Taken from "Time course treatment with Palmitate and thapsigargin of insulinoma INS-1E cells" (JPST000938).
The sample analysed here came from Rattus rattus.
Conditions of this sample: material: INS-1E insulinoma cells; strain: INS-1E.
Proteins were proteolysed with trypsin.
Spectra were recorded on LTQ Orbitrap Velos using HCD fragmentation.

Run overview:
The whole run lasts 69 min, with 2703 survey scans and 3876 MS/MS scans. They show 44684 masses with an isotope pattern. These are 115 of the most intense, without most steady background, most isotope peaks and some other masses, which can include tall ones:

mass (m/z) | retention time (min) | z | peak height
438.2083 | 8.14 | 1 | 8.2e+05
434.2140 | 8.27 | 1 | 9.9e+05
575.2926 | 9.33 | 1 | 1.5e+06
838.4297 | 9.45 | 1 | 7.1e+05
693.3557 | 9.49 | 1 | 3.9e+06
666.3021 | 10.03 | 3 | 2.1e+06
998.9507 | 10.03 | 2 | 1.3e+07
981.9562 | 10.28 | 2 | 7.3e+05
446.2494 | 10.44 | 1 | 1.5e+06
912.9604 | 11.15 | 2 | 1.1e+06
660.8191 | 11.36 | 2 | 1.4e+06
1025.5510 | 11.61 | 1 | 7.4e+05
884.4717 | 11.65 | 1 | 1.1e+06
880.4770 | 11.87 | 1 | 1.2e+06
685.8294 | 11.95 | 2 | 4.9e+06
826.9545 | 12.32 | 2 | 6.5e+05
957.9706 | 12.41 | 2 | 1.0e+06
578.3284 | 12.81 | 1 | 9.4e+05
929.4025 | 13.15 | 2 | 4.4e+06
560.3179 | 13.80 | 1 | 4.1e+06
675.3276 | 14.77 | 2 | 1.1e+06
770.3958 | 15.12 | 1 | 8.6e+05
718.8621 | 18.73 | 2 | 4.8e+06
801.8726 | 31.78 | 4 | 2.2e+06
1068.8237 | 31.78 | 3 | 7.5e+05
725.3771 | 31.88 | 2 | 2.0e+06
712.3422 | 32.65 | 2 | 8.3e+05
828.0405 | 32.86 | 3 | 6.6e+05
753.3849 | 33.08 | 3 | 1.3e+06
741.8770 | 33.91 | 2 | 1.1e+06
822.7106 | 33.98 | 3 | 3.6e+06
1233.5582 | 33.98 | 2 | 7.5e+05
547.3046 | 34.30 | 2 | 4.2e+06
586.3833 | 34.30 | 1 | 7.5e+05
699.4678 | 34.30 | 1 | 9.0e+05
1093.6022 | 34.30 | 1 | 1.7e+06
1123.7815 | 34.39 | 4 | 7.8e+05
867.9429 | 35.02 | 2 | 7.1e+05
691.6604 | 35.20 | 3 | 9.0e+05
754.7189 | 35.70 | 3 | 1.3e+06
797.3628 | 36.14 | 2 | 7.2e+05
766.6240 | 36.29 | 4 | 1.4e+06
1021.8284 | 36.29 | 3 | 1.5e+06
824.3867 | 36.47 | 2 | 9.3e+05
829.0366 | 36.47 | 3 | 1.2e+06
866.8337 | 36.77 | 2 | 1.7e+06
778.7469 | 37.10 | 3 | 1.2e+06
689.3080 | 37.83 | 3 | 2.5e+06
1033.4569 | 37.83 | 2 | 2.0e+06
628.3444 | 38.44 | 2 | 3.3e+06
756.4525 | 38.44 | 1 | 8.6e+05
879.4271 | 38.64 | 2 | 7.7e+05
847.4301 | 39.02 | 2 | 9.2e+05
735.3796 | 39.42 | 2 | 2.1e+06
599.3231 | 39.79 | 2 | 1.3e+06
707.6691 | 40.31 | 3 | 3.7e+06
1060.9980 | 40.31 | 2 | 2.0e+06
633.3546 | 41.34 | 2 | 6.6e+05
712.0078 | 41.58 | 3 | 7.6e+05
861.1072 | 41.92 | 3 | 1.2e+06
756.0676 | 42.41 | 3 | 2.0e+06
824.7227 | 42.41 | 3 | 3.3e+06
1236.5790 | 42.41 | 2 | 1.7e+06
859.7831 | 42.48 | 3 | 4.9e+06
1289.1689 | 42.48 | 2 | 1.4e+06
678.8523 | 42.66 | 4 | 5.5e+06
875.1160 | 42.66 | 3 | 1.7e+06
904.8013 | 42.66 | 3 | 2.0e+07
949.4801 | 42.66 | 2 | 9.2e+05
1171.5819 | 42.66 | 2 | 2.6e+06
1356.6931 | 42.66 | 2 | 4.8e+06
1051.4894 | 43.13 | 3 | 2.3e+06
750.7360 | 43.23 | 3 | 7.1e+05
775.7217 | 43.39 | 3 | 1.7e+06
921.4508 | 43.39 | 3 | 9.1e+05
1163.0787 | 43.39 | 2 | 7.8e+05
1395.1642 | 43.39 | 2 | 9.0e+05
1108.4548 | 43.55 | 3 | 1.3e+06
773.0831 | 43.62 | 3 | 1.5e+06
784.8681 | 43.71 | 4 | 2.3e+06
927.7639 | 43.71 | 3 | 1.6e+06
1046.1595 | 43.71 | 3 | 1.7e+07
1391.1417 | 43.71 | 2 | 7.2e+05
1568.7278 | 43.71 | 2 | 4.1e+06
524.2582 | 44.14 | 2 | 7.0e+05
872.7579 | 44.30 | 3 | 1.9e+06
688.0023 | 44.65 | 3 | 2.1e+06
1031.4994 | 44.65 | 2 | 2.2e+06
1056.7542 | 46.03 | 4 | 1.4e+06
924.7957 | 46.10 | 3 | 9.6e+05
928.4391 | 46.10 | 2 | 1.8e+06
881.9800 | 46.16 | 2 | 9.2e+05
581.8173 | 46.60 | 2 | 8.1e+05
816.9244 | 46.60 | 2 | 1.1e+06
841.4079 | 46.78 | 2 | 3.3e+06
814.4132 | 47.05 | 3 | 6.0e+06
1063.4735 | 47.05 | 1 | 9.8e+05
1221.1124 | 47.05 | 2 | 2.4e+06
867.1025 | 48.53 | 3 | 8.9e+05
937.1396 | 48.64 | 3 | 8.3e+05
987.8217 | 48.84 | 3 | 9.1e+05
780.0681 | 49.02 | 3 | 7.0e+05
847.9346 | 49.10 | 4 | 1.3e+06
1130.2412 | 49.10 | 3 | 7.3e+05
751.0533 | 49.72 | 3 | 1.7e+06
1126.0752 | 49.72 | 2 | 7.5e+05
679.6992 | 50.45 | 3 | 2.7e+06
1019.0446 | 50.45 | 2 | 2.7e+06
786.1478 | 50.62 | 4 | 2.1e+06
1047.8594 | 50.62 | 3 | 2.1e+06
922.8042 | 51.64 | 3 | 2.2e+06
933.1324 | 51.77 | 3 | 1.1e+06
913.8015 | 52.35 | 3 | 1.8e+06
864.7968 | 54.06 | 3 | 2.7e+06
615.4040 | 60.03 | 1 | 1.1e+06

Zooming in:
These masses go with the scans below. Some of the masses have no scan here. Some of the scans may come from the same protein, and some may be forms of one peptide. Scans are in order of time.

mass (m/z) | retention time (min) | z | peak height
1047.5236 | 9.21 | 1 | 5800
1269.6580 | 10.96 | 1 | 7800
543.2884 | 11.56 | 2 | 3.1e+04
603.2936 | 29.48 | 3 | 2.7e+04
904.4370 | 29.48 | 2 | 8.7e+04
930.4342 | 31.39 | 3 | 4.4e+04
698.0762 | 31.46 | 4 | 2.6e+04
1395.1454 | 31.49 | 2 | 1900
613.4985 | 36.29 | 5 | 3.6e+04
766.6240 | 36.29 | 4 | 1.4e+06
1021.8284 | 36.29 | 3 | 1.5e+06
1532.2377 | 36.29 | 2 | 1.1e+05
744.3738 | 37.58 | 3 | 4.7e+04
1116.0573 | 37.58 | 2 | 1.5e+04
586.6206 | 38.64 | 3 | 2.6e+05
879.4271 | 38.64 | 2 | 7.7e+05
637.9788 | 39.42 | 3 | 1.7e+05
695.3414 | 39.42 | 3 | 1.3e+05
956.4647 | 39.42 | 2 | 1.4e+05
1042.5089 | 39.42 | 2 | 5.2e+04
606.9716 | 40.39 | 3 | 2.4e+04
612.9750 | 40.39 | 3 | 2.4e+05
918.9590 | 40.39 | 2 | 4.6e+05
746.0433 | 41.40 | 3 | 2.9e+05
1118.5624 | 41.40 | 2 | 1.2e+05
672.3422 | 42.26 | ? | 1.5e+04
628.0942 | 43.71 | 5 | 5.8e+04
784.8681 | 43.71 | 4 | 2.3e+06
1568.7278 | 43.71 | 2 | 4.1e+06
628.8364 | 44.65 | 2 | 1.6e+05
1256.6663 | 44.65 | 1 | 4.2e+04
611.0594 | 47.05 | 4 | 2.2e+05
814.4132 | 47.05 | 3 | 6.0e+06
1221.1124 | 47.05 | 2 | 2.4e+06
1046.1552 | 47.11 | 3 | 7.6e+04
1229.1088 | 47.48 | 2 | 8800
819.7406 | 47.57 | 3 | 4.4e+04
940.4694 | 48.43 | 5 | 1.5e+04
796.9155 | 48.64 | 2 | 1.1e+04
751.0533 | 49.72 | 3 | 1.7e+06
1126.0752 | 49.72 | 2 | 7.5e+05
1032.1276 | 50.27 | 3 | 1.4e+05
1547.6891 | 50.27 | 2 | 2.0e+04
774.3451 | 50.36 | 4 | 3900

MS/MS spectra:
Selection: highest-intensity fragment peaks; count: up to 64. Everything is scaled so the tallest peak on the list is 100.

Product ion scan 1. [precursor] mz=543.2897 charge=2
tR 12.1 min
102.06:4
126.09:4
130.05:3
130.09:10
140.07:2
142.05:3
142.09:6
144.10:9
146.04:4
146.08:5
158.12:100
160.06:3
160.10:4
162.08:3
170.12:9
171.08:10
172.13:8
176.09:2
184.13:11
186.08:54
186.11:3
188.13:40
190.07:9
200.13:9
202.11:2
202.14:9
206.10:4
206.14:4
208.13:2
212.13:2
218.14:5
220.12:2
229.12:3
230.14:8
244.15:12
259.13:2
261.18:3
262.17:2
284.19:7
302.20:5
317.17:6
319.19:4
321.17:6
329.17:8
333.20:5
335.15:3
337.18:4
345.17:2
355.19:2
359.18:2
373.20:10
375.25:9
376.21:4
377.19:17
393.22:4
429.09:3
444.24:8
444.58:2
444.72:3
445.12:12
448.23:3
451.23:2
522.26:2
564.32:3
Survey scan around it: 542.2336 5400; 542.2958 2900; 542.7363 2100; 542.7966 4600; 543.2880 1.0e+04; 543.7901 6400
ID: not identified

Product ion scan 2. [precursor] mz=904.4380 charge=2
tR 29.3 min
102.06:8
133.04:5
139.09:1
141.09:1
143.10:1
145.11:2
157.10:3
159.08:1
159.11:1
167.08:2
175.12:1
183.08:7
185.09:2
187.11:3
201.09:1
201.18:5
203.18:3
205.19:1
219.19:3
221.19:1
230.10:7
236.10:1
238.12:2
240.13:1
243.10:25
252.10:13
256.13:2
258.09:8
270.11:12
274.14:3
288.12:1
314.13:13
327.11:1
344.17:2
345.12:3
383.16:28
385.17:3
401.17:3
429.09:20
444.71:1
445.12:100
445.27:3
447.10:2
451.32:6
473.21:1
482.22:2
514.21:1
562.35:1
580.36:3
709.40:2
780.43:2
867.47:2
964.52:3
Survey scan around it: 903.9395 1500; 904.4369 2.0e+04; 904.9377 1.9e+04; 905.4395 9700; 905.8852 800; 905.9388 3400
ID: [Acetyl]-AEASVSPC[Carbamidomethyl]PSAEEK[iTRAQ8plex]
ID confidence: 0.99
Other contenders: none in contention
Explained peaks: b(4)-18 = 383.16; b(2) = 243.10; b(3) = 314.13; int. EAS-18 = 270.11; immonium E = 102.06; y(1) = 451.32; immonium C(cam) = 133.04; y(6) = 964.52; b(4) = 401.17; int. SVS = 274.14; int. SPC[Carbamidomethyl] = 345.12; int. PSAE = 385.17; y(2) = 580.36; b(5)-18 = 482.22; int. PSA = 256.13; y(5) = 867.47; y(4) = 780.43; y(3) = 709.40; int. PSA-18 = 238.12; y(2)-18 = 562.35; int. EAS = 288.12; int. PSAEE = 514.21; int. SPC[Carbamidomethyl]-18 = 327.11

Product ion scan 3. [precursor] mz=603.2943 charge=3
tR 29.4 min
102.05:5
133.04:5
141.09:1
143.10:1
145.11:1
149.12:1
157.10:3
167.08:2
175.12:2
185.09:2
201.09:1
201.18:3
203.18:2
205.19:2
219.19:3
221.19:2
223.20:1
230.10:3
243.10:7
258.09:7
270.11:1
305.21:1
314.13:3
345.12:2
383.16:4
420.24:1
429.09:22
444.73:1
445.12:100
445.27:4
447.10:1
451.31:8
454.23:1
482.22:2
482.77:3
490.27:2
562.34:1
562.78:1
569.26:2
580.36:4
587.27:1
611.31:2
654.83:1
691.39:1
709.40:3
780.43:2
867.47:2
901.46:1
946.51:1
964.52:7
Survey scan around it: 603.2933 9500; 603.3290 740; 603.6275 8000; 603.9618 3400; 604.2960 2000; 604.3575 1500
Same neutral mass as scan 2, at another charge and at about the same time. The peaks in common include that scan's b(2), b(3), y(1), y(2), y(3), y(4), y(5) and y(6).
ID: [Acetyl]-AEASVSPC[Carbamidomethyl]PSAEEK[iTRAQ8plex]
ID confidence: 0.99
Other contenders: none in contention
Explained peaks: y(1) = 451.31; b(2) = 243.10; y(6) = 964.52; immonium E = 102.05; immonium C(cam) = 133.04; y(2) = 580.36; b(4)-18 = 383.16; b(3) = 314.13; y(6)^2+ = 482.77; y(3) = 709.40; y(4) = 780.43; y(5) = 867.47; int. SPC[Carbamidomethyl] = 345.12; b(5)-18 = 482.22; b(6)-18 = 569.26; y(8)^2+ = 611.31; y(3)-18 = 691.39; b(6) = 587.27; y(9)^2+ = 654.83; tag ion = 305.21; y(7)^2+ = 562.78; y(6)-18 = 946.51; y(2)-18 = 562.34

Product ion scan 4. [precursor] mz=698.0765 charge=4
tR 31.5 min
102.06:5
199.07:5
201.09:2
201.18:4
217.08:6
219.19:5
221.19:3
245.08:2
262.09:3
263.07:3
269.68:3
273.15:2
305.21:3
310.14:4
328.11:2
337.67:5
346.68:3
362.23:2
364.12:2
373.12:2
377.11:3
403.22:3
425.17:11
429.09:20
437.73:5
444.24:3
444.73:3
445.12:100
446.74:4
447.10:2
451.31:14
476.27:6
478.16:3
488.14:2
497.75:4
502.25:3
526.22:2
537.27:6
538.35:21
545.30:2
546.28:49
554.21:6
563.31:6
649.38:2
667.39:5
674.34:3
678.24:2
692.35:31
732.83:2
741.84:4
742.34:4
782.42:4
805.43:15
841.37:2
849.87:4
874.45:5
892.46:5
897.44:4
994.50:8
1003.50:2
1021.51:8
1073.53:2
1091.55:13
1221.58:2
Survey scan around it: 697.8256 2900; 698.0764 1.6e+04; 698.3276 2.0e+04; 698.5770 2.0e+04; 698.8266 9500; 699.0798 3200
ID: [iTRAQ8plex]-GNSELSEAENM[Oxidation]DTPPDDESK[iTRAQ8plex]
ID confidence: 0.99
Other contenders: none in contention
Explained peaks: y(7)^2+ = 546.28; b(4) = 692.35; y(2) = 538.35; b(5) = 805.43; y(1) = 451.31; y(7) = 1091.55; int. PPDD = 425.17; y(6) = 994.50; b(7) = 1021.51; b(2) = 476.27; int. SE = 217.08; y(7)-18^2+ = 537.27; b(3) = 563.31; int. PPDDE = 554.21; b(6) = 892.46; int. SE-18 = 199.07; y(3) = 667.39; immonium E = 102.06; b(6)-18 = 874.45; y(6)^2+ = 497.75; int. PPD = 310.14; y(4) = 782.42; y(5) = 897.44; int. NM[Oxidation]DT = 478.16; int. NM[Oxidation] = 262.09; int. NM[Oxidation]D = 377.11; tag ion = 305.21; y(2)^2+ = 269.68; int. M[Oxidation]D = 263.07; b(4)-18 = 674.34; y(7)-18 = 1073.53; b(9) = 1221.58; int. PDD = 328.11; b(3)-18 = 545.30; y(3)-18 = 649.38; int. EA = 201.09; b(1) = 362.23; int. M[Oxidation]DT = 364.12; int. DE = 245.08; b(7)-18 = 1003.50

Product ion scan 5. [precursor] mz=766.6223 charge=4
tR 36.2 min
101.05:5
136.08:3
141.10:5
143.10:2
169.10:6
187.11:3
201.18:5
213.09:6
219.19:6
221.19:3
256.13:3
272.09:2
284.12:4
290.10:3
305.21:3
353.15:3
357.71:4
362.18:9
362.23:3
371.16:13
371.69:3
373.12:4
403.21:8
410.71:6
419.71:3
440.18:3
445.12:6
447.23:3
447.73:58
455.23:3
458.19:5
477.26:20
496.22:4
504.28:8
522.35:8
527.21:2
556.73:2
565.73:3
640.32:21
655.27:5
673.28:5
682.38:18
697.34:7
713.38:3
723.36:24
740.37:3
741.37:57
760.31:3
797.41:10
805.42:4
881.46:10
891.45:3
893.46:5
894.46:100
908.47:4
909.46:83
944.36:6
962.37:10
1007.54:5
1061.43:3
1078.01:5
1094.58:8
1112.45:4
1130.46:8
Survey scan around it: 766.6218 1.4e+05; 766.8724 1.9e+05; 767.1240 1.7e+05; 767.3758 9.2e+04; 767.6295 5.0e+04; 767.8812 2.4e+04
ID: [iTRAQ8plex]-GDYTPAPGTDSSQSSDVSLPDC[Carbamidomethyl]K[iTRAQ8plex]A
ID confidence: 0.90
Other contenders: none in contention
Explained peaks: y(5) = 894.46; b(6) = 909.46; y(5)^2+ = 447.73; b(4) = 741.37; b(4)-18 = 723.36; b(3) = 640.32; b(2) = 477.26; y(3) = 682.38; int. PGTD = 371.16; y(4) = 797.41; a(6) = 881.46; y(2) = 522.35; y(7) = 1094.58; y(6)^2+ = 504.28; int. PD = 213.09; int. PA = 169.10; y(6) = 1007.54; int. PGTDS = 458.19; y(18)^2+ = 1078.01; int. PA-28 = 141.10; int. PDC[Carbamidomethyl]K[iTRAQ8plex] = 805.42; int. PDC[Carbamidomethyl] = 373.12; b(6)-18 = 891.45; tag ion = 305.21; a(4) = 713.38; immonium Y = 136.08; int. VS = 187.11; int. PGT = 256.13; b(1) = 362.23; int. DSS = 290.10; int. DSS-18 = 272.09

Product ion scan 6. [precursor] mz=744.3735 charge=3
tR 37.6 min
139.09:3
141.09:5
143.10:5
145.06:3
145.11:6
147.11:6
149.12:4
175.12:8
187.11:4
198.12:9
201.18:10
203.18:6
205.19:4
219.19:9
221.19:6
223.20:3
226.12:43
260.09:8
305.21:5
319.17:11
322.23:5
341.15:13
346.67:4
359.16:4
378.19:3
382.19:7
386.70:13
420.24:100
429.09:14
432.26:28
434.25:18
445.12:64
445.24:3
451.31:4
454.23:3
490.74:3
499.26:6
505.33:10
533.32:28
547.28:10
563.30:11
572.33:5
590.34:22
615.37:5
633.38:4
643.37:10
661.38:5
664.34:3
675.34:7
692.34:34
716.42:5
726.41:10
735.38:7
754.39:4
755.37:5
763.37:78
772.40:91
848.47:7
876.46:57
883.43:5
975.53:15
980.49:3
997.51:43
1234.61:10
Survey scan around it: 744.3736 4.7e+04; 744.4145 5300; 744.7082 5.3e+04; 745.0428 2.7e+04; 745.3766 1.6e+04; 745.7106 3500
ID: [iTRAQ8plex]-EEEALVSGDPQPQDLGSR
ID confidence: 0.99
Other contenders: none in contention
Explained peaks: y(7) = 772.40; b(4) = 763.37; b(5) = 876.46; y(9) = 997.51; int. PQ = 226.12; b(3) = 692.34; y(4) = 432.26; b(1) = 434.25; b(6) = 975.53; int. DPQ = 341.15; y(7)^2+ = 386.70; b(2) = 563.30; y(3) = 319.17; y(5) = 547.28; b(9) = 1234.61; int. PQ-28 = 198.12; int. SGD = 260.09; y(1) = 175.12; a(5) = 848.47; a(4) = 735.38; y(6) = 675.34; y(9)^2+ = 499.26; y(8)-17 = 883.43; y(7)-17 = 755.37; tag ion = 305.21; int. VS = 187.11; y(7)-18 = 754.39; int. VSGD = 359.16; y(9)-17^2+ = 490.74; int. SG = 145.06; int. PQDL = 454.23; a(3) = 664.34; y(7)-17^2+ = 378.19

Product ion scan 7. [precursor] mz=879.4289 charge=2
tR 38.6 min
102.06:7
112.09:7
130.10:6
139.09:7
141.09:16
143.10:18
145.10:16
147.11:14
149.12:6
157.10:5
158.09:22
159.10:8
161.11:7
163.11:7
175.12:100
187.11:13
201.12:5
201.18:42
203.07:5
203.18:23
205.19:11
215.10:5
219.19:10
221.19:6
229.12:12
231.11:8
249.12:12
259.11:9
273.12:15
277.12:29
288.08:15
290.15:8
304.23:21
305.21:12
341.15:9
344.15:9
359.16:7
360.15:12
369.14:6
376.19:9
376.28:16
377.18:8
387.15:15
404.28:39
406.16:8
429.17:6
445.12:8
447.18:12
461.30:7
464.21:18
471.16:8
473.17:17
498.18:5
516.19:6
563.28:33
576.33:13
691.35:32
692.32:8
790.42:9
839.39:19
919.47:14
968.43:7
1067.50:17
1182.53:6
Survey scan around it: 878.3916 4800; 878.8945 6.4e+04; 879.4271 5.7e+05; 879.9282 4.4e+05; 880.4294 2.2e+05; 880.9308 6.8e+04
ID: [iTRAQ8plex]-VGDDVEFEVSSDR
ID confidence: 0.99
Other contenders: none in contention
Explained peaks: y(1) = 175.12; b(1) = 404.28; y(5) = 563.28; b(4) = 691.35; int. EF = 277.12; y(1)-17 = 158.09; y(7) = 839.39; y(4) = 464.21; y(9) = 1067.50; a(1) = 376.28; int. GDD = 288.08; y(2)-17 = 273.12; int. GDDV = 387.15; b(6) = 919.47; int. VS = 187.11; b(3) = 576.33; int. VE = 229.12; int. EF-28 = 249.12; y(3)-17 = 360.15; y(4)-17 = 447.18; tag ion = 305.21; int. EF-18 = 259.11; int. DVE = 344.15; b(5) = 790.42; int. VEF = 376.19; y(3) = 377.18; y(2) = 290.15; int. EFE = 406.16; y(6) = 692.32; immonium R-17 = 112.09; immonium E = 102.06; y(8) = 968.43; b(2) = 461.30; y(10) = 1182.53; int. DV = 215.10; int. VE-28 = 201.12; int. SD = 203.07

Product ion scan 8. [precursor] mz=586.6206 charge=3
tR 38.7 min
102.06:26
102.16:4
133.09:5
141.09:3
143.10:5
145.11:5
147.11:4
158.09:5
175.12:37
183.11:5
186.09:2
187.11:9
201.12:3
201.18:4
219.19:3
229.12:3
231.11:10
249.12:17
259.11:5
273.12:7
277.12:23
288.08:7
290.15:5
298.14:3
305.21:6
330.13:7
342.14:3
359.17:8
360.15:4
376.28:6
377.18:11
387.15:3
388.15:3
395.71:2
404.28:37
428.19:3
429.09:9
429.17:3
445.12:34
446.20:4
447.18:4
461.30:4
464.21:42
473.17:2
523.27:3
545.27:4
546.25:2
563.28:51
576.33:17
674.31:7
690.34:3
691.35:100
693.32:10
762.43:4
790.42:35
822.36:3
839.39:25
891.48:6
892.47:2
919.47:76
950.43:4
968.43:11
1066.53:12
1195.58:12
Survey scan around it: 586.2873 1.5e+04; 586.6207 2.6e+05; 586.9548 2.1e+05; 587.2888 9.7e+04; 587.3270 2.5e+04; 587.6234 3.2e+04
Same neutral mass as scan 7, at another charge and at about the same time. Shared peaks include that scan's b(6), y(1), y(2), y(3), y(4), y(5), y(7) and y(8).
ID: [iTRAQ8plex]-VGDDVEFEVSSDR
ID confidence: 0.99
Other contenders: none in contention
Explained peaks: b(4) = 691.35; b(6) = 919.47; y(5) = 563.28; y(4) = 464.21; b(1) = 404.28; y(1) = 175.12; b(5) = 790.42; immonium E = 102.06; y(7) = 839.39; int. EF = 277.12; int. EF-28 = 249.12; b(3) = 576.33; b(8) = 1195.58; b(7) = 1066.53; y(8) = 968.43; y(3) = 377.18; int. VS = 187.11; y(3)-18 = 359.17; int. DDV = 330.13; y(6)-18 = 674.31; int. GDD = 288.08; y(2)-17 = 273.12; a(6) = 891.48; tag ion = 305.21; a(1) = 376.28; y(1)-17 = 158.09; int. EF-18 = 259.11; y(2) = 290.15; y(5)-18 = 545.27; y(4)-18 = 446.20; a(5) = 762.43; y(8)-18 = 950.43; b(2) = 461.30; y(4)-17 = 447.18; y(3)-17 = 360.15; y(7)-17 = 822.36; int. VE-28 = 201.12; int. VE = 229.12; int. GDDV = 387.15; a(6) isotope = 892.47; y(5)-17 = 546.25

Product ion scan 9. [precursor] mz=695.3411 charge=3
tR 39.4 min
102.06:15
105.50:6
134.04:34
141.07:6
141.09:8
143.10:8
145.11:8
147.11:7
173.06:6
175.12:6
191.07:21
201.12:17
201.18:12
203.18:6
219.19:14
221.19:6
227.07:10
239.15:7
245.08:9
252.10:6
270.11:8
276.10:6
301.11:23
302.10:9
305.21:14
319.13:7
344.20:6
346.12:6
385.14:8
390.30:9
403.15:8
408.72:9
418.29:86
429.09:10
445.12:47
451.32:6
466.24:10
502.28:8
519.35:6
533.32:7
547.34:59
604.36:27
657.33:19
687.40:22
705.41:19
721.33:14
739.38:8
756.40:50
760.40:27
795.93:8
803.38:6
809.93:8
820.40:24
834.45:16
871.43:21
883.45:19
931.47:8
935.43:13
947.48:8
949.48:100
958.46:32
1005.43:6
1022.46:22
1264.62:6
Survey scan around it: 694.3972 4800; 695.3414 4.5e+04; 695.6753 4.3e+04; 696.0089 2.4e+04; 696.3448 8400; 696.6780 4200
ID: [iTRAQ8plex]-LEGTEDLSDVRVM[Oxidation]QGD
ID confidence: 0.99
Other contenders: none in contention
Explained peaks: b(6) = 949.48; b(1) = 418.29; b(2) = 547.34; y(7)-64 = 756.40; y(1) = 134.04; y(9)-64 = 958.46; b(3) = 604.36; b(11)^2+ = 760.40; y(7) = 820.40; y(3)-18 = 301.11; b(4)-18 = 687.40; y(9) = 1022.46; y(8)-64 = 871.43; y(2) = 191.07; b(13)^2+ = 883.45; b(4) = 705.41; y(6)-64 = 657.33; int. LS = 201.12; b(5) = 834.45; immonium E = 102.06; y(6) = 721.33; tag ion = 305.21; y(8) = 935.43; int. ED-18 = 227.07; int. ED = 245.08; a(1) = 390.30; y(3)-17 = 302.10; int. VRVM[Oxidation] = 502.28; int. GTED = 403.15; b(14)^2+ = 947.48; b(6)-18 = 931.47; b(12)^2+ = 809.93; y(3) = 319.13; int. M[Oxidation]Q = 276.10; int. TED = 346.12; a(2) = 519.35; y(9)-17 = 1005.43; y(7)-17 = 803.38; b(9) = 1264.62; y(2)-18 = 173.06

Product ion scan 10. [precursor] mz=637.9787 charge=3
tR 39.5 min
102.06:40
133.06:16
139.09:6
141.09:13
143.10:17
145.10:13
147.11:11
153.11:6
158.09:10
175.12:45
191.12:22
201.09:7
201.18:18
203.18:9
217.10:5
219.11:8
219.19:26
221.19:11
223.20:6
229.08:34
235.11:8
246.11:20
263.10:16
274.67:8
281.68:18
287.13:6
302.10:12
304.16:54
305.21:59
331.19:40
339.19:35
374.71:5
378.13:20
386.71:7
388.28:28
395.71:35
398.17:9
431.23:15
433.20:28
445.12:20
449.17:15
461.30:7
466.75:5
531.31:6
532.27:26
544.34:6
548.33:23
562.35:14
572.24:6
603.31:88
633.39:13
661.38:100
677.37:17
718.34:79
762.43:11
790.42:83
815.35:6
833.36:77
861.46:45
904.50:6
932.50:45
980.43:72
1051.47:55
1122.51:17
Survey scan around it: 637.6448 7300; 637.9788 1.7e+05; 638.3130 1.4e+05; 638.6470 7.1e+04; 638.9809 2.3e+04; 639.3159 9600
ID: [Acetyl]-ADK[iTRAQ8plex]EAAFDDAVEER
ID confidence: 0.99
Other contenders: none in contention
Explained peaks: b(3) = 661.38; y(5) = 603.31; b(4) = 790.42; y(6) = 718.34; y(7) = 833.36; y(8) = 980.43; tag ion = 305.21; y(9) = 1051.47; y(2) = 304.16; y(1) = 175.12; b(5) = 861.46; b(6) = 932.50; immonium E = 102.06; b(3)^2+ = 331.19; b(4)^2+ = 395.71; b(2) = 229.08; y(3) = 433.20; y(4) = 532.27; int. DK[iTRAQ8plex] = 548.33; int. AF-28 = 191.12; int. FDD = 378.13; int. DK[iTRAQ8plex]E = 677.37; y(10) = 1122.51; int. FD = 263.10; int. AFDD = 449.17; b(5)^2+ = 431.23; int. K[iTRAQ8plex]E = 562.35; a(3) = 633.39; int. DDA = 302.10; a(4) = 762.43; y(1)-17 = 158.09; int. AF = 219.11; int. FD-28 = 235.11; a(2) = 201.09; b(4)-18^2+ = 386.71; y(2)-17 = 287.13; a(6) = 904.50; int. K[iTRAQ8plex]E-18 = 544.34; y(7)-18 = 815.35; b(6)^2+ = 466.75

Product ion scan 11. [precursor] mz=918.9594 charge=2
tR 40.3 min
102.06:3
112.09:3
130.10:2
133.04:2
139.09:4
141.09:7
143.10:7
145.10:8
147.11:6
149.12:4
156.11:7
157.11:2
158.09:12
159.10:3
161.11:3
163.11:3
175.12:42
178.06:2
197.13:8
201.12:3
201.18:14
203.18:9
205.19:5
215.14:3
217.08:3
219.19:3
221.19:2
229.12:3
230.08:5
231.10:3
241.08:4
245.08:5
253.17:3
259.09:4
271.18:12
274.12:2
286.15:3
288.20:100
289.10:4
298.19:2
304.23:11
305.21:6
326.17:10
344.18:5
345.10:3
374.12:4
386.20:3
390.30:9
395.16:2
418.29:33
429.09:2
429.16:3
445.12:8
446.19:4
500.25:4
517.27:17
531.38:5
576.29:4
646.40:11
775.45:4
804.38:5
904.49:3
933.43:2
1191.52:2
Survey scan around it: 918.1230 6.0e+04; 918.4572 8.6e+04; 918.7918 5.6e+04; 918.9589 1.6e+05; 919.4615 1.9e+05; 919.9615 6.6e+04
ID: [iTRAQ8plex]-LLDEEEATDNDLR
ID confidence: 0.99
Other contenders: none in contention
Explained peaks: y(2) = 288.20; y(1) = 175.12; b(1) = 418.29; y(4) = 517.27; y(2)-17 = 271.18; y(1)-17 = 158.09; b(3) = 646.40; a(1) = 390.30; tag ion = 305.21; b(2) = 531.38; int. DE = 245.08; int. DN = 230.08; y(7) = 804.38; y(4)-17 = 500.25; int. EE = 259.09; int. DEE = 374.12; b(4) = 775.45; int. EE-18 = 241.08; int. DND = 345.10; int. TD = 217.08; immonium R-17 = 112.09; int. LD = 229.12; int. LD-28 = 201.12; int. EE-28 = 231.10; immonium E = 102.06; b(5) = 904.49; y(3)-17 = 386.20; y(8) = 933.43; y(1)-18 = 157.11; y(10) = 1191.52

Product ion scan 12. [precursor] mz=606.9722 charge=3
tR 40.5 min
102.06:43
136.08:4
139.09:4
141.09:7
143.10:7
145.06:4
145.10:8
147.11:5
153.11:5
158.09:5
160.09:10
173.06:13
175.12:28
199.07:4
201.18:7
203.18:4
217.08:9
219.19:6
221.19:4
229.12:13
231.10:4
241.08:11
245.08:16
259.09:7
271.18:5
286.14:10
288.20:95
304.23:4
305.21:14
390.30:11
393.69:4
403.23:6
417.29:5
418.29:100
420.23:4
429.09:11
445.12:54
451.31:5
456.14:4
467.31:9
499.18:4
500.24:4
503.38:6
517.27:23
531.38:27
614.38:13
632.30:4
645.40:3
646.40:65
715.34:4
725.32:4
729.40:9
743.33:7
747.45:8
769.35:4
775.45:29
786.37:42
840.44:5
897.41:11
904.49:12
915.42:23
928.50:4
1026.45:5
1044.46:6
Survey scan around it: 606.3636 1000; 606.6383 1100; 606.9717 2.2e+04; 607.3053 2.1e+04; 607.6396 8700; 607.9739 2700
Relative to scan 11, this peptide measures about 18.01 Da lighter. The peaks in common include scan 11's b(1), b(2), b(3), b(4), b(5), y(1), y(2) and y(4). Shifted by that mass: that scan's y(7) to 786.37, y(8) to 915.42.
ID: [iTRAQ8plex]-LLDEEEAT[Dehydrated]DNDLR
ID confidence: 0.85
Other contenders: [iTRAQ8plex]-LLDEEEATD[Dehydrated]NDLR (0.05)
Explained peaks (best match): b(1) = 418.29; y(2) = 288.20; b(3) = 646.40; immonium E = 102.06; y(7) = 786.37; b(4) = 775.45; y(1) = 175.12; b(2) = 531.38; y(4) = 517.27; y(8) = 915.42; int. DE = 245.08; tag ion = 305.21; int. LD = 229.12; b(5) = 904.49; y(8)-18 = 897.41; a(1) = 390.30; int. EE-18 = 241.08; int. DE-28 = 217.08; a(4) = 747.45; int. EE = 259.09; y(9) = 1044.46; a(2) = 503.38; y(3) = 403.23; y(2)-17 = 271.18; y(9)-18 = 1026.45; y(1)-17 = 158.09; int. T[Dehydrated]D = 199.07; y(5) = 632.30; int. EE-28 = 231.10; y(4)-17 = 500.24; y(7)-17 = 769.35; y(6) = 715.34; y(7)^2+ = 393.69

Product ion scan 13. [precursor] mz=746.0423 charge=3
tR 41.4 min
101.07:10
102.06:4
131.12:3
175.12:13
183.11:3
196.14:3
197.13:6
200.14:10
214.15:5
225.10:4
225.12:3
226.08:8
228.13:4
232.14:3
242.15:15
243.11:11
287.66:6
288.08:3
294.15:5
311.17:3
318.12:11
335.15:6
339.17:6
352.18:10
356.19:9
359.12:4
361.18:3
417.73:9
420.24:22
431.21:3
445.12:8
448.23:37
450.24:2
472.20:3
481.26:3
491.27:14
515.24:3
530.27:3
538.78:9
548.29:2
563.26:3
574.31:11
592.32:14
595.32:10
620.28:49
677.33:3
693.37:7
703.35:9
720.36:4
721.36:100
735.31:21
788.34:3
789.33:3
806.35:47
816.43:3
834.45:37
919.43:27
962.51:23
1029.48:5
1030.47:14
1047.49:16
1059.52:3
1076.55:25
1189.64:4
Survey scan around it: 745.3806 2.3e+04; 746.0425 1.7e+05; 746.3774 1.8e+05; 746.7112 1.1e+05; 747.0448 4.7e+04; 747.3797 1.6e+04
ID: [iTRAQ8plex]-DATEIQNIQIADGDIC[Carbamidomethyl]R
ID confidence: 0.99
Other contenders: none in contention
Explained peaks: b(4) = 721.36; y(5) = 620.28; y(7) = 806.35; b(5) = 834.45; y(3) = 448.23; y(8) = 919.43; b(7) = 1076.55; b(6) = 962.51; b(1) = 420.24; y(6) = 735.31; y(9) = 1047.49; int. IQ = 242.15; b(3) = 592.32; y(9)-17 = 1030.47; b(2) = 491.27; y(1) = 175.12; y(2)-17 = 318.12; int. QN = 243.11; b(3)-18 = 574.31; immonium Q = 101.07; int. NI-28 = 200.14; int. IQN = 356.19; b(4)-18 = 703.35; a(4) = 693.37; y(2) = 335.15; int. IQ-28 = 214.15; y(9)-18 = 1029.48; b(8) = 1189.64; int. ADGD = 359.12; int. NI = 228.13; immonium E = 102.06; y(4) = 563.26; y(7)-18 = 788.34; b(5)-18 = 816.43; int. DGD = 288.08; b(7)-17 = 1059.52; y(9)-18^2+ = 515.24; y(3)-17 = 431.21

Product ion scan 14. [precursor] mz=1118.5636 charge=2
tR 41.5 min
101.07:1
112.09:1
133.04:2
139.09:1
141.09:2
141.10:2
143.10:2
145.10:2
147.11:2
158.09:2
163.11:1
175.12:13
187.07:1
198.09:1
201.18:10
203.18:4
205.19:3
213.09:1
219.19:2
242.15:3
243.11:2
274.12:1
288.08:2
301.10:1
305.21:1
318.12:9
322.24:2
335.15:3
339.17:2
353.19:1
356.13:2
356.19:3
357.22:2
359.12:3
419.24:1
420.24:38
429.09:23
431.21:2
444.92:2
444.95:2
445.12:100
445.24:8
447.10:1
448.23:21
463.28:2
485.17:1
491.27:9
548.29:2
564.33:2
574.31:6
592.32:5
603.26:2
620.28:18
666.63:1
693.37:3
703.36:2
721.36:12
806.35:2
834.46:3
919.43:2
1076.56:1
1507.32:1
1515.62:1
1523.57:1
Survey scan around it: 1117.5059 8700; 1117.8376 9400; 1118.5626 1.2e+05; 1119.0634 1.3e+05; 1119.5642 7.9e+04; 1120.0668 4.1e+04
Same neutral mass as scan 13, in a different charge state and at about the same time. Recurring here: that scan's b(5), b(7), y(1), y(2), y(3), y(5), y(7) and y(8).
ID: [iTRAQ8plex]-DATEIQNIQIADGDIC[Carbamidomethyl]R
ID confidence: 0.99
Other contenders: none in contention
Explained peaks: b(1) = 420.24; y(3) = 448.23; y(5) = 620.28; y(1) = 175.12; b(4) = 721.36; y(2)-17 = 318.12; b(2) = 491.27; b(3)-18 = 574.31; b(3) = 592.32; b(5) = 834.46; y(2) = 335.15; int. IQ = 242.15; int. ADGD = 359.12; a(4) = 693.37; int. IQN = 356.19; b(4)-18 = 703.36; y(3)-17 = 431.21; a(2) = 463.28; immonium C(cam) = 133.04; y(1)-17 = 158.09; int. QN = 243.11; int. DGD = 288.08; a(3) = 564.33; y(5)-17 = 603.26; y(7) = 806.35; y(8) = 919.43; int. IC[Carbamidomethyl] = 274.12; b(7) = 1076.56; immonium Q = 101.07; immonium R-17 = 112.09; tag ion = 305.21; int. AD = 187.07

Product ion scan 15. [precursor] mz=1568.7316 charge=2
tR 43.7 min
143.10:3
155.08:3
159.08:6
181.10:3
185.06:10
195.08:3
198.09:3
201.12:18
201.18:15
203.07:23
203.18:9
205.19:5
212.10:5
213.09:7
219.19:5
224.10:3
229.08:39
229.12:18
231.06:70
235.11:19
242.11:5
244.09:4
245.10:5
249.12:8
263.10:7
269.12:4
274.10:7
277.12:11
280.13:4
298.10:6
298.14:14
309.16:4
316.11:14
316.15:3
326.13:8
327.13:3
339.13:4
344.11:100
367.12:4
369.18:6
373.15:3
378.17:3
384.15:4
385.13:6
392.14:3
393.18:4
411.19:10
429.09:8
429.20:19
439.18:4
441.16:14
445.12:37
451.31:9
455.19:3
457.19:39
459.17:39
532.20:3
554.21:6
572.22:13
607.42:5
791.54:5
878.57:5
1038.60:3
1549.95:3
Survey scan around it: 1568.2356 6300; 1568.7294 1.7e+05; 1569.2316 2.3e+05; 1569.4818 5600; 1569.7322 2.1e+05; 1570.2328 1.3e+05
ID: [Acetyl]-ADDLDFETGDAGASATFPM[Oxidation]QC[Carbamidomethyl]SALRK[iTRAQ8plex]
ID confidence: 0.90
Other contenders: none in contention
Explained peaks: b(3) = 344.11; int. DDLD = 459.17; b(2) = 229.08; b(4) = 457.19; a(4) = 429.20; a(3) = 316.11; b(5) = 572.22; y(1) = 451.31; int. TGD = 274.10; b(5)-18 = 554.21; y(4) = 791.54; y(5) = 878.57; y(2) = 607.42; int. GDA = 244.09; b(4)-18 = 439.18; int. DFE = 392.14; y(6) = 1038.60; int. FET = 378.17; int. PM[Oxidation]Q = 373.15

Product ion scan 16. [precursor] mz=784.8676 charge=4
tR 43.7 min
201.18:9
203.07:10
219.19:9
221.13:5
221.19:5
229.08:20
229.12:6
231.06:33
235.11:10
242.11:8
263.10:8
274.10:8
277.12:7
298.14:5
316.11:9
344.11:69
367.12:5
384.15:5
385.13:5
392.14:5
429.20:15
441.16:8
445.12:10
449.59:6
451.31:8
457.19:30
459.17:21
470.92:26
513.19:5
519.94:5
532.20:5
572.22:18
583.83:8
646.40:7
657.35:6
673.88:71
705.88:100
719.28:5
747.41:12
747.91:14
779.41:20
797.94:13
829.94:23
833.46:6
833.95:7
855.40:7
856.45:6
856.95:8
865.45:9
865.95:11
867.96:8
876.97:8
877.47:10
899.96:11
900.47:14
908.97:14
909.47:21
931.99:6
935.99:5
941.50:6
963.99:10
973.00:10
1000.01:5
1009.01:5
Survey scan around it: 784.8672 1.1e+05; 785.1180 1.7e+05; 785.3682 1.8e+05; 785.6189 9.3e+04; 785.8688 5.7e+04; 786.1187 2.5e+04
Same neutral mass as scan 15, at another charge and at about the same time. The peaks in common include that scan's b(2), b(3), b(4), b(5) and y(1).
ID: [Acetyl]-ADDLDFETGDAGASATFPM[Oxidation]QC[Carbamidomethyl]SALRK[iTRAQ8plex]
ID confidence: 0.99
Other contenders: none in contention
Explained peaks: y(9)^2+ = 705.88; y(9)-64^2+ = 673.88; b(3) = 344.11; int. DD = 231.06; b(4) = 457.19; y(9)^3+ = 470.92; y(11)^2+ = 829.94; int. DDLD = 459.17; y(13)^2+ isotope = 909.47; y(10)^2+ = 779.41; b(2) = 229.08; b(5) = 572.22; a(4) = 429.20; y(10)-64^2+ isotope = 747.91; y(13)^2+ = 908.97; y(13)-18^2+ isotope = 900.47; y(11)-64^2+ = 797.94; y(10)-64^2+ = 747.41; y(12)^2+ isotope = 865.95; y(13)-18^2+ = 899.96; int. DF-28 = 235.11; y(13)-64^2+ isotope = 877.47; y(15)^2+ = 973.00; int. DD-28 = 203.07; y(15)-18^2+ = 963.99; y(12)^2+ = 865.45; a(3) = 316.11; y(7)^2+ = 583.83; y(1) = 451.31; y(12)-18^2+ isotope = 856.95; y(13)-64^2+ = 876.97; int. TGD = 274.10; int. DF = 263.10; y(12)-64^2+ isotope = 833.95; int. FE = 277.12; y(12)-18^2+ = 856.45; y(12)-64^2+ = 833.46; y(8)^2+ = 657.35; int. DL = 229.12; y(16)-17^2+ = 1000.01; y(10)^3+ = 519.94; b(6) = 719.28; int. DFE = 392.14

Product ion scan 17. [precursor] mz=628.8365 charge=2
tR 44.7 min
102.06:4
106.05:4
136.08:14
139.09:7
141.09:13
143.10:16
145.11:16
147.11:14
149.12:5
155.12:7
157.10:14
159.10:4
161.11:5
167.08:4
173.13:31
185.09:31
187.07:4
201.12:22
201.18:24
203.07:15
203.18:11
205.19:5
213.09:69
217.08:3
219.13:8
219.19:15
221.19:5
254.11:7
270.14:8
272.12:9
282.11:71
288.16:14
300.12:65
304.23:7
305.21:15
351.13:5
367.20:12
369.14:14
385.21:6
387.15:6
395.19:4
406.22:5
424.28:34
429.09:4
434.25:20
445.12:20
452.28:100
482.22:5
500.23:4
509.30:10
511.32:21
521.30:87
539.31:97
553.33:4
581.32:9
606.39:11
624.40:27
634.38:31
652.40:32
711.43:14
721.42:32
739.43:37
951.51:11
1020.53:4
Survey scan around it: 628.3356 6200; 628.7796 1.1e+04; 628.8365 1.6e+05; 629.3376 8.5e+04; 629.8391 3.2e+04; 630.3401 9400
ID: [iTRAQ8plex]-FSISPDSLS
ID confidence: 0.99
Other contenders: none in contention
Explained peaks: b(1) = 452.28; b(2) = 539.31; b(2)-18 = 521.30; int. SPD-18 = 282.11; int. PD = 213.09; int. SPD = 300.12; b(4) = 739.43; a(1) = 424.28; b(3) = 652.40; b(4)-18 = 721.42; int. SP = 185.09; b(3)-18 = 634.38; a(3) = 624.40; y(2)-18 = 201.12; a(2) = 511.32; tag ion = 305.21; int. DS = 203.07; int. SP-28 = 157.10; y(3)-18 = 288.16; a(4) = 711.43; b(6) = 951.51; y(2) = 219.13; int. SPDS = 387.15; int. SISP = 385.21; b(7)-18 = 1020.53; y(1) = 106.05; int. SP-18 = 167.08; y(5)-18 = 500.23

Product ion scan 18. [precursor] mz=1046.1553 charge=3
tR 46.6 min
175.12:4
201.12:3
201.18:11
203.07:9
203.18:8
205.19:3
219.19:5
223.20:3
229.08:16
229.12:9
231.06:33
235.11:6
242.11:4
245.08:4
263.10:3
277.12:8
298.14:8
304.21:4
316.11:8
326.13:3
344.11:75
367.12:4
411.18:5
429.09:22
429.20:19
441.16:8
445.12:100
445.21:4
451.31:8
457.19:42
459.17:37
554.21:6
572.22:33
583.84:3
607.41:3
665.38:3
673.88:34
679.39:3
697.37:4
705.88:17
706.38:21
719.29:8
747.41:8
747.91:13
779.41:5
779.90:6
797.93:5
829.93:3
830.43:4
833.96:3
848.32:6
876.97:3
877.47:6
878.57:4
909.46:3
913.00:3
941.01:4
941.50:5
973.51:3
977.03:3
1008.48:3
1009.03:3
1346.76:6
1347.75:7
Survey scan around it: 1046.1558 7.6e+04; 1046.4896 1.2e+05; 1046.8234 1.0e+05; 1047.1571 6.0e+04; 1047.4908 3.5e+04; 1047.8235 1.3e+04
The same neutral mass as scan 16, at another charge, but 3 min later. Shared peaks include scan 16's b(4), b(5), b(6), y(1), y(7)^2+, y(9)^2+, y(10)^2+ and y(11)^2+.
ID: [Acetyl]-ADDLDFETGDAGASATFPM[Oxidation]QC[Carbamidomethyl]SALRK[iTRAQ8plex]
ID confidence: 0.99
Other contenders: none in contention
Explained peaks: b(3) = 344.11; b(4) = 457.19; int. DDLD = 459.17; y(9)-64^2+ = 673.88; b(5) = 572.22; y(9)^2+ isotope = 706.38; a(4) = 429.20; y(9)^2+ = 705.88; b(2) = 229.08; y(10)-64^2+ isotope = 747.91; y(1) = 451.31; b(6) = 719.29; y(10)-64^2+ = 747.41; a(3) = 316.11; y(9)-64 isotope = 1347.75; y(10)^2+ isotope = 779.90; b(5)-18 = 554.21; b(7) = 848.32; y(9)-64 = 1346.76; y(11)-64^2+ = 797.93; y(10)^2+ = 779.41; y(5) = 878.57; y(2)^2+ = 304.21; y(11)^2+ isotope = 830.43; y(9)-17^2+ = 697.37; y(2) = 607.41; y(7)^2+ = 583.84; y(11)^2+ = 829.93; y(25)^3+ = 1008.48

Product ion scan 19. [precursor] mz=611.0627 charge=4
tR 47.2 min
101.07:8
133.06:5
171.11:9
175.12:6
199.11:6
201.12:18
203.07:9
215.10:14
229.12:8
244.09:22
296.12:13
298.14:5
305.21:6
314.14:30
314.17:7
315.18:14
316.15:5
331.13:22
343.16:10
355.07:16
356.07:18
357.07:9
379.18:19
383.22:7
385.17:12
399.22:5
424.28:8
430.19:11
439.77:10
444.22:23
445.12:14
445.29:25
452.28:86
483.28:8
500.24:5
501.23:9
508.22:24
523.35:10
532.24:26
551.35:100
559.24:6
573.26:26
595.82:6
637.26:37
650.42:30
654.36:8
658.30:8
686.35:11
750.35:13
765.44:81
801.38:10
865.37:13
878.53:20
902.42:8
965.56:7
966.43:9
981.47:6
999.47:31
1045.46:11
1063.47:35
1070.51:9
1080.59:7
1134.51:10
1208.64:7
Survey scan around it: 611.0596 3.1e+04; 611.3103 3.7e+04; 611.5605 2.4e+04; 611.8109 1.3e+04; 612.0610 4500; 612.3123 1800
ID: [iTRAQ8plex]-FVVDLSDQVAPTDIEEGM[Oxidation]R
ID confidence: 0.90
Other contenders: none in contention
Explained peaks: b(2) = 551.35; b(1) = 452.28; b(4) = 765.44; y(5) = 637.26; y(9) = 1063.47; y(9)-64 = 999.47; int. PTD = 314.14; b(3) = 650.42; y(9)^2+ = 532.24; y(5)-64 = 573.26; y(4) = 508.22; y(4)-64 = 444.22; int. SDQ = 331.13; int. DQ = 244.09; b(5) = 878.53; y(3) = 379.18; int. LS = 201.12; y(3)-64 = 315.18; int. VD = 215.10; int. PTD-18 = 296.12; y(7) = 865.37; y(6) = 750.35; int. APTD = 385.17; y(6)-64 = 686.35; y(9)-18 = 1045.46; int. SDQV = 430.19; y(7)-64 = 801.38; int. DQV = 343.16; y(10) = 1134.51; a(2) = 523.35; int. VA = 171.11; int. SD = 203.07; y(10)-64 = 1070.51; immonium Q = 101.07; y(8)-64 = 902.42; int. DL = 229.12; a(1) = 424.28; b(6) = 965.56; b(7) = 1080.59; b(8) = 1208.64; int. VVD = 314.17; int. PT = 199.11; y(1) = 175.12; tag ion = 305.21; int. DLS-18 = 298.14; y(9)-64^2+ = 500.24; int. DLS = 316.15

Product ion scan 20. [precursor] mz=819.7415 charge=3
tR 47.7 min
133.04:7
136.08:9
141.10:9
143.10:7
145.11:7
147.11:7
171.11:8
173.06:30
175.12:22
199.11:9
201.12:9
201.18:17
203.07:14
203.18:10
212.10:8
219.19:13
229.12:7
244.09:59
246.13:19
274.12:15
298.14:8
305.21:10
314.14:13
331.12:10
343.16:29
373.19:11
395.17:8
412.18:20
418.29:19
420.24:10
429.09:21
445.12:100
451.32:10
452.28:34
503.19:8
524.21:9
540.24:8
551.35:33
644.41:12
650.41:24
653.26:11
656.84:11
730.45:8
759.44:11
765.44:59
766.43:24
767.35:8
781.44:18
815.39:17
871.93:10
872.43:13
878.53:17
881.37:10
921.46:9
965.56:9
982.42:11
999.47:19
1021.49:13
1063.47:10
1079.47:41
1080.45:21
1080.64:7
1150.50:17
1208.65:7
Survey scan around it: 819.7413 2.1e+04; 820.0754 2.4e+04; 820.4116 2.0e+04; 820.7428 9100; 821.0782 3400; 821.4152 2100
Compared with scan 19, the neutral mass is about 15.98 Da heavier. The peaks in common include scan 19's b(1), b(2), b(3), b(4), b(5), b(6), b(8) and y(1). Shifted by that mass, divided by the ion's charge: that scan's y(4) to 524.21, y(5) to 653.26, y(7) to 881.37, y(9) to 1079.47, y(9)^2+ to 540.24.
ID: [iTRAQ8plex]-FVVDLSDQVAPTDIEEGM[Dioxidation]R
ID confidence: 0.90
Other contenders: none in contention
Explained peaks: b(4) = 765.44; y(9) = 1079.47; b(1) = 452.28; b(2) = 551.35; int. DQV = 343.16; b(3) = 650.41; y(1) = 175.12; y(10) = 1150.50; b(5) = 878.53; int. PTD = 314.14; y(5) = 653.26; y(8) = 982.42; y(7) = 881.37; tag ion = 305.21; int. SDQ = 331.12; y(4) = 524.21; b(6) = 965.56; y(3) = 395.17; y(9)^2+ = 540.24; b(8) = 1208.65

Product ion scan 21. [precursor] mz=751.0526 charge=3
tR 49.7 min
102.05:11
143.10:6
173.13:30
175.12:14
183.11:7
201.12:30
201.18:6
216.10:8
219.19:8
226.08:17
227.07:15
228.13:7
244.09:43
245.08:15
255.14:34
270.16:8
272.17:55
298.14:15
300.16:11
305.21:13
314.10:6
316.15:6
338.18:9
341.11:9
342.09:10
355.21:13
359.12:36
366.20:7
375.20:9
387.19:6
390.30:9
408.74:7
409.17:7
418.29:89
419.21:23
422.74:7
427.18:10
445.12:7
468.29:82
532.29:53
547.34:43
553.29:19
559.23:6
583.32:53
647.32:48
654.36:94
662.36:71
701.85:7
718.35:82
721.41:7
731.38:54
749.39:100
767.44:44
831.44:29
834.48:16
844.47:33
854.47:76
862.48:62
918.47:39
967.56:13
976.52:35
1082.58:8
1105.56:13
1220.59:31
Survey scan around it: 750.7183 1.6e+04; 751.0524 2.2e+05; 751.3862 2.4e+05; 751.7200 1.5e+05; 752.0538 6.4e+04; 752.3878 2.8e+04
ID: [iTRAQ8plex]-IEDSINEDLSLADLM[Oxidation]PR
ID confidence: 0.99
Other contenders: none in contention
Explained peaks: b(4) = 749.39; y(6)-64 = 654.36; b(1) = 418.29; y(4)-64 = 468.29; y(6) = 718.35; y(8)-64 = 854.47; b(3) = 662.36; b(5) = 862.48; y(2) = 272.17; b(4)-18 = 731.38; y(5)-64 = 583.32; y(4) = 532.29; y(5) = 647.32; y(7)-64 = 767.44; b(2) = 547.34; int. NE = 244.09; y(8) = 918.47; int. NED = 359.12; b(6) = 976.52; y(2)-17 = 255.14; b(5)-18 = 844.47; b(8) = 1220.59; int. SI = 201.12; int. SI-28 = 173.13; y(7) = 831.44; y(3) = 419.21; int. NE-18 = 226.08; a(5) = 834.48; int. ED-18 = 227.07; int. ED = 245.08; int. DSI-18 = 298.14; y(1) = 175.12; tag ion = 305.21; b(7) = 1105.56; y(3)-64 = 355.21; y(9)-64 = 967.56; immonium E = 102.05; int. LAD = 300.16; a(1) = 390.30; int. NED-18 = 341.11; y(10)-64 = 1082.58; int. NE-28 = 216.10; a(4) = 721.41; int. SI-18 = 183.11; int. IN = 228.13; int. SLAD = 387.19; int. DSI = 316.15

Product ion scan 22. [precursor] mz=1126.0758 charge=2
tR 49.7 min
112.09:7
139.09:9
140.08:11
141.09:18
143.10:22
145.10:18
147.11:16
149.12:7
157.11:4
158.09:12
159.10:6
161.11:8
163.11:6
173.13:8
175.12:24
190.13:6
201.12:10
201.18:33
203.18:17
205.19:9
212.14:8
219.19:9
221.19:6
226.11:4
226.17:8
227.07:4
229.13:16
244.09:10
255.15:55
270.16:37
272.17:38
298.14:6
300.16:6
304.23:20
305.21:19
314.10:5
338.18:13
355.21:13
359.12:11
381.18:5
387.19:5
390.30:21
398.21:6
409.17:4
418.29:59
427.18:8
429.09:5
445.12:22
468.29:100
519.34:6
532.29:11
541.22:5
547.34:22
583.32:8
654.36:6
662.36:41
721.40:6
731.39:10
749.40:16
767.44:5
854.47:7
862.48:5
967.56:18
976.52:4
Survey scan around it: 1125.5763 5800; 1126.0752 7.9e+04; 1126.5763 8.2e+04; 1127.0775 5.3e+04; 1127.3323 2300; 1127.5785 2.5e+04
Same neutral mass as scan 21, at another charge and at about the same time. Shared peaks include scan 21's b(2), b(3), b(4), b(5), b(6), y(1), y(2) and y(4).
ID: [iTRAQ8plex]-IEDSINEDLSLADLM[Oxidation]PR
ID confidence: 0.99
Other contenders: none in contention
Explained peaks: y(4)-64 = 468.29; b(1) = 418.29; y(2)-17 = 255.15; b(3) = 662.36; y(2) = 272.17; y(1) = 175.12; b(2) = 547.34; a(1) = 390.30; tag ion = 305.21; y(9)-64 = 967.56; b(4) = 749.40; y(3)-64 = 355.21; y(1)-17 = 158.09; int. NED = 359.12; y(4) = 532.29; b(4)-18 = 731.39; y(5)-64 = 583.32; y(8)-64 = 854.47; immonium R-17 = 112.09; int. LAD = 300.16; a(2) = 519.34; a(4) = 721.40; y(6)-64 = 654.36; b(5) = 862.48; y(7)-64 = 767.44; int. SLAD = 387.19; y(1)-18 = 157.11; b(6) = 976.52

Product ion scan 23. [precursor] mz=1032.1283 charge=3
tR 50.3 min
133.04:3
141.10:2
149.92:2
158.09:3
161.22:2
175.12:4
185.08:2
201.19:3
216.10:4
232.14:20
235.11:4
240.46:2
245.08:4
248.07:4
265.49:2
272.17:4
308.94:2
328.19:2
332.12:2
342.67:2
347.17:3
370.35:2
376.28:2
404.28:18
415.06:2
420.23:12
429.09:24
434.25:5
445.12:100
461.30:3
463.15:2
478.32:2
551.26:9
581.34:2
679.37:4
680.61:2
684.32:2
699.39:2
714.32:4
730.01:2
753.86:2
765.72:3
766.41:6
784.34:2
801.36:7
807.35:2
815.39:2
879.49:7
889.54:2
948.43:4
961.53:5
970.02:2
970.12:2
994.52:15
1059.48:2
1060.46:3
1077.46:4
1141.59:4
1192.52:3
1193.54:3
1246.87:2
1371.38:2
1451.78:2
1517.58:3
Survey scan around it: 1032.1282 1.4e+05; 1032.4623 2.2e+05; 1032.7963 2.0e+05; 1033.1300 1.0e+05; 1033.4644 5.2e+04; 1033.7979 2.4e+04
ID: [iTRAQ8plex]-VGW[Dioxidation]SIDFSC[Carbamidomethyl]SQLGEDEFSYGFDGR
ID confidence: 0.90
Other contenders: none in contention
Explained peaks: y(2) = 232.14; b(1) = 404.28; b(6) = 994.52; y(5) = 551.26; y(7) = 801.36; b(5) = 879.49; b(4) = 766.41; b(7) = 1141.59; y(6) = 714.32; y(1) = 175.12; y(8) = 948.43; b(3) = 679.37; y(9) = 1077.46; b(2) = 461.30; y(9)-17 = 1060.46; y(10) = 1192.52; immonium C(cam) = 133.04; y(3) = 347.17; y(1)-17 = 158.09; y(7)-17 = 784.34; y(9)-18 = 1059.48; a(1) = 376.28

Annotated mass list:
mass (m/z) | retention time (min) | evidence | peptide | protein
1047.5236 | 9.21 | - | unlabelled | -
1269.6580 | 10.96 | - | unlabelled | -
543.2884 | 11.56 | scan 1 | unlabelled | -
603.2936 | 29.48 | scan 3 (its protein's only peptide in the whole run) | [Acetyl]-AEASVSPC[Carbamidomethyl]PSAEEK[iTRAQ8plex] | Tp53i11 (rests on one peptide)
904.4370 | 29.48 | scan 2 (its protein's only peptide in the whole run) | [Acetyl]-AEASVSPC[Carbamidomethyl]PSAEEK[iTRAQ8plex] | Tp53i11 (rests on one peptide)
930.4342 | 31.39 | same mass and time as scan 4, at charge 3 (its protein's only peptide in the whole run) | [iTRAQ8plex]-GNSELSEAENM[Oxidation]DTPPDDESK[iTRAQ8plex] | Ilf3 (rests on one peptide)
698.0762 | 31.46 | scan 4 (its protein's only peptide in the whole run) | [iTRAQ8plex]-GNSELSEAENM[Oxidation]DTPPDDESK[iTRAQ8plex] | Ilf3 (rests on one peptide)
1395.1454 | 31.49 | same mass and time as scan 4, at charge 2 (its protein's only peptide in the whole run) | [iTRAQ8plex]-GNSELSEAENM[Oxidation]DTPPDDESK[iTRAQ8plex] | Ilf3 (rests on one peptide)
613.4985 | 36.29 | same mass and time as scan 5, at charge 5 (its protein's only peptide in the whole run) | [iTRAQ8plex]-GDYTPAPGTDSSQSSDVSLPDC[Carbamidomethyl]K[iTRAQ8plex]A | MHC class I heavy chain (A0A5B8HT80) (rests on one peptide)
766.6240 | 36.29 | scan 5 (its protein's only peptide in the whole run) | [iTRAQ8plex]-GDYTPAPGTDSSQSSDVSLPDC[Carbamidomethyl]K[iTRAQ8plex]A | MHC class I heavy chain (A0A5B8HT80) (rests on one peptide)
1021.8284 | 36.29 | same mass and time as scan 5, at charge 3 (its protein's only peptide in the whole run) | [iTRAQ8plex]-GDYTPAPGTDSSQSSDVSLPDC[Carbamidomethyl]K[iTRAQ8plex]A | MHC class I heavy chain (A0A5B8HT80) (rests on one peptide)
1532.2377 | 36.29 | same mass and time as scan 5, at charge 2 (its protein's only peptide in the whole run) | [iTRAQ8plex]-GDYTPAPGTDSSQSSDVSLPDC[Carbamidomethyl]K[iTRAQ8plex]A | MHC class I heavy chain (A0A5B8HT80) (rests on one peptide)
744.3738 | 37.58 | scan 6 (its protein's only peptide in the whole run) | [iTRAQ8plex]-EEEALVSGDPQPQDLGSR | Cbx4 (rests on one peptide)
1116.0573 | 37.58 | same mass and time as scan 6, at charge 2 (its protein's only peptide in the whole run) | [iTRAQ8plex]-EEEALVSGDPQPQDLGSR | Cbx4 (rests on one peptide)
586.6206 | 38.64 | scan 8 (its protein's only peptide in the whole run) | [iTRAQ8plex]-VGDDVEFEVSSDR | Csde1 (rests on one peptide)
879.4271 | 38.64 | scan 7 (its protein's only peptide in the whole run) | [iTRAQ8plex]-VGDDVEFEVSSDR | Csde1 (rests on one peptide)
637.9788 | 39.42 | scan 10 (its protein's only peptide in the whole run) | [Acetyl]-ADK[iTRAQ8plex]EAAFDDAVEER | Rbbp7 (rests on one peptide)
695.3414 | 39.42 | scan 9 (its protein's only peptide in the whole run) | [iTRAQ8plex]-LEGTEDLSDVRVM[Oxidation]QGD | Ncaph (rests on one peptide)
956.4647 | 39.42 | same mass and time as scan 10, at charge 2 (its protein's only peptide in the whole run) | [Acetyl]-ADK[iTRAQ8plex]EAAFDDAVEER | Rbbp7 (rests on one peptide)
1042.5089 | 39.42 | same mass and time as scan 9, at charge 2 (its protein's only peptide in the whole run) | [iTRAQ8plex]-LEGTEDLSDVRVM[Oxidation]QGD | Ncaph (rests on one peptide)
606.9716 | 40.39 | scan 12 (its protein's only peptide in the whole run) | [iTRAQ8plex]-LLDEEEAT[Dehydrated]DNDLR (site uncertain) | Pdcd6ip (rests on one peptide)
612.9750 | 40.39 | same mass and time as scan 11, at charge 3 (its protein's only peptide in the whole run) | [iTRAQ8plex]-LLDEEEATDNDLR | Pdcd6ip (rests on one peptide)
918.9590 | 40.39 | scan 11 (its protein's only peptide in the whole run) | [iTRAQ8plex]-LLDEEEATDNDLR | Pdcd6ip (rests on one peptide)
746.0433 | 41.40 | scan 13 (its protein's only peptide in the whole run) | [iTRAQ8plex]-DATEIQNIQIADGDIC[Carbamidomethyl]R | Vps26c (rests on one peptide)
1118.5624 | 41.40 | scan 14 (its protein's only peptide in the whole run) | [iTRAQ8plex]-DATEIQNIQIADGDIC[Carbamidomethyl]R | Vps26c (rests on one peptide)
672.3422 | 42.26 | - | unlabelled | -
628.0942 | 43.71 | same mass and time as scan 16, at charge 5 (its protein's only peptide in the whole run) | [Acetyl]-ADDLDFETGDAGASATFPM[Oxidation]QC[Carbamidomethyl]SALRK[iTRAQ8plex] | Eif5a (rests on one peptide)
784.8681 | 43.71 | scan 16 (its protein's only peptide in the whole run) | [Acetyl]-ADDLDFETGDAGASATFPM[Oxidation]QC[Carbamidomethyl]SALRK[iTRAQ8plex] | Eif5a (rests on one peptide)
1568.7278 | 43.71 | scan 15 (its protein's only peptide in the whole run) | [Acetyl]-ADDLDFETGDAGASATFPM[Oxidation]QC[Carbamidomethyl]SALRK[iTRAQ8plex] | Eif5a (rests on one peptide)
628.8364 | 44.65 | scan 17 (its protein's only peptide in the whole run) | [iTRAQ8plex]-FSISPDSLS | Kcnj11 (rests on one peptide)
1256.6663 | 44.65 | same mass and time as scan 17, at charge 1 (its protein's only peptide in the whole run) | [iTRAQ8plex]-FSISPDSLS | Kcnj11 (rests on one peptide)
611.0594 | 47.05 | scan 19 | [iTRAQ8plex]-FVVDLSDQVAPTDIEEGM[Oxidation]R | Psmc2
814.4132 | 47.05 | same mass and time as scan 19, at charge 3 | [iTRAQ8plex]-FVVDLSDQVAPTDIEEGM[Oxidation]R | Psmc2
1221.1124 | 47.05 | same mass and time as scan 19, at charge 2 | [iTRAQ8plex]-FVVDLSDQVAPTDIEEGM[Oxidation]R | Psmc2
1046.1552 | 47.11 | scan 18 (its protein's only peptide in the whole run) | [Acetyl]-ADDLDFETGDAGASATFPM[Oxidation]QC[Carbamidomethyl]SALRK[iTRAQ8plex] | Eif5a (rests on one peptide)
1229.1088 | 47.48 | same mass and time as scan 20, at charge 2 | [iTRAQ8plex]-FVVDLSDQVAPTDIEEGM[Dioxidation]R | Psmc2
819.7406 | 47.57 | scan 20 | [iTRAQ8plex]-FVVDLSDQVAPTDIEEGM[Dioxidation]R | Psmc2
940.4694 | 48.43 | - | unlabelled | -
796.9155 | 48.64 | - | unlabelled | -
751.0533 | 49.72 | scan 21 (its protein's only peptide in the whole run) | [iTRAQ8plex]-IEDSINEDLSLADLM[Oxidation]PR | Mtrex (rests on one peptide)
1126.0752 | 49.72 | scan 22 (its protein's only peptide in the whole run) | [iTRAQ8plex]-IEDSINEDLSLADLM[Oxidation]PR | Mtrex (rests on one peptide)
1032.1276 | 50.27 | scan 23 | [iTRAQ8plex]-VGW[Dioxidation]SIDFSC[Carbamidomethyl]SQLGEDEFSYGFDGR | Hnrnpul2
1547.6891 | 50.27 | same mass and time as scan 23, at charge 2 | [iTRAQ8plex]-VGW[Dioxidation]SIDFSC[Carbamidomethyl]SQLGEDEFSYGFDGR | Hnrnpul2
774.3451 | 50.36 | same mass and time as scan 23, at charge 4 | [iTRAQ8plex]-VGW[Dioxidation]SIDFSC[Carbamidomethyl]SQLGEDEFSYGFDGR | Hnrnpul2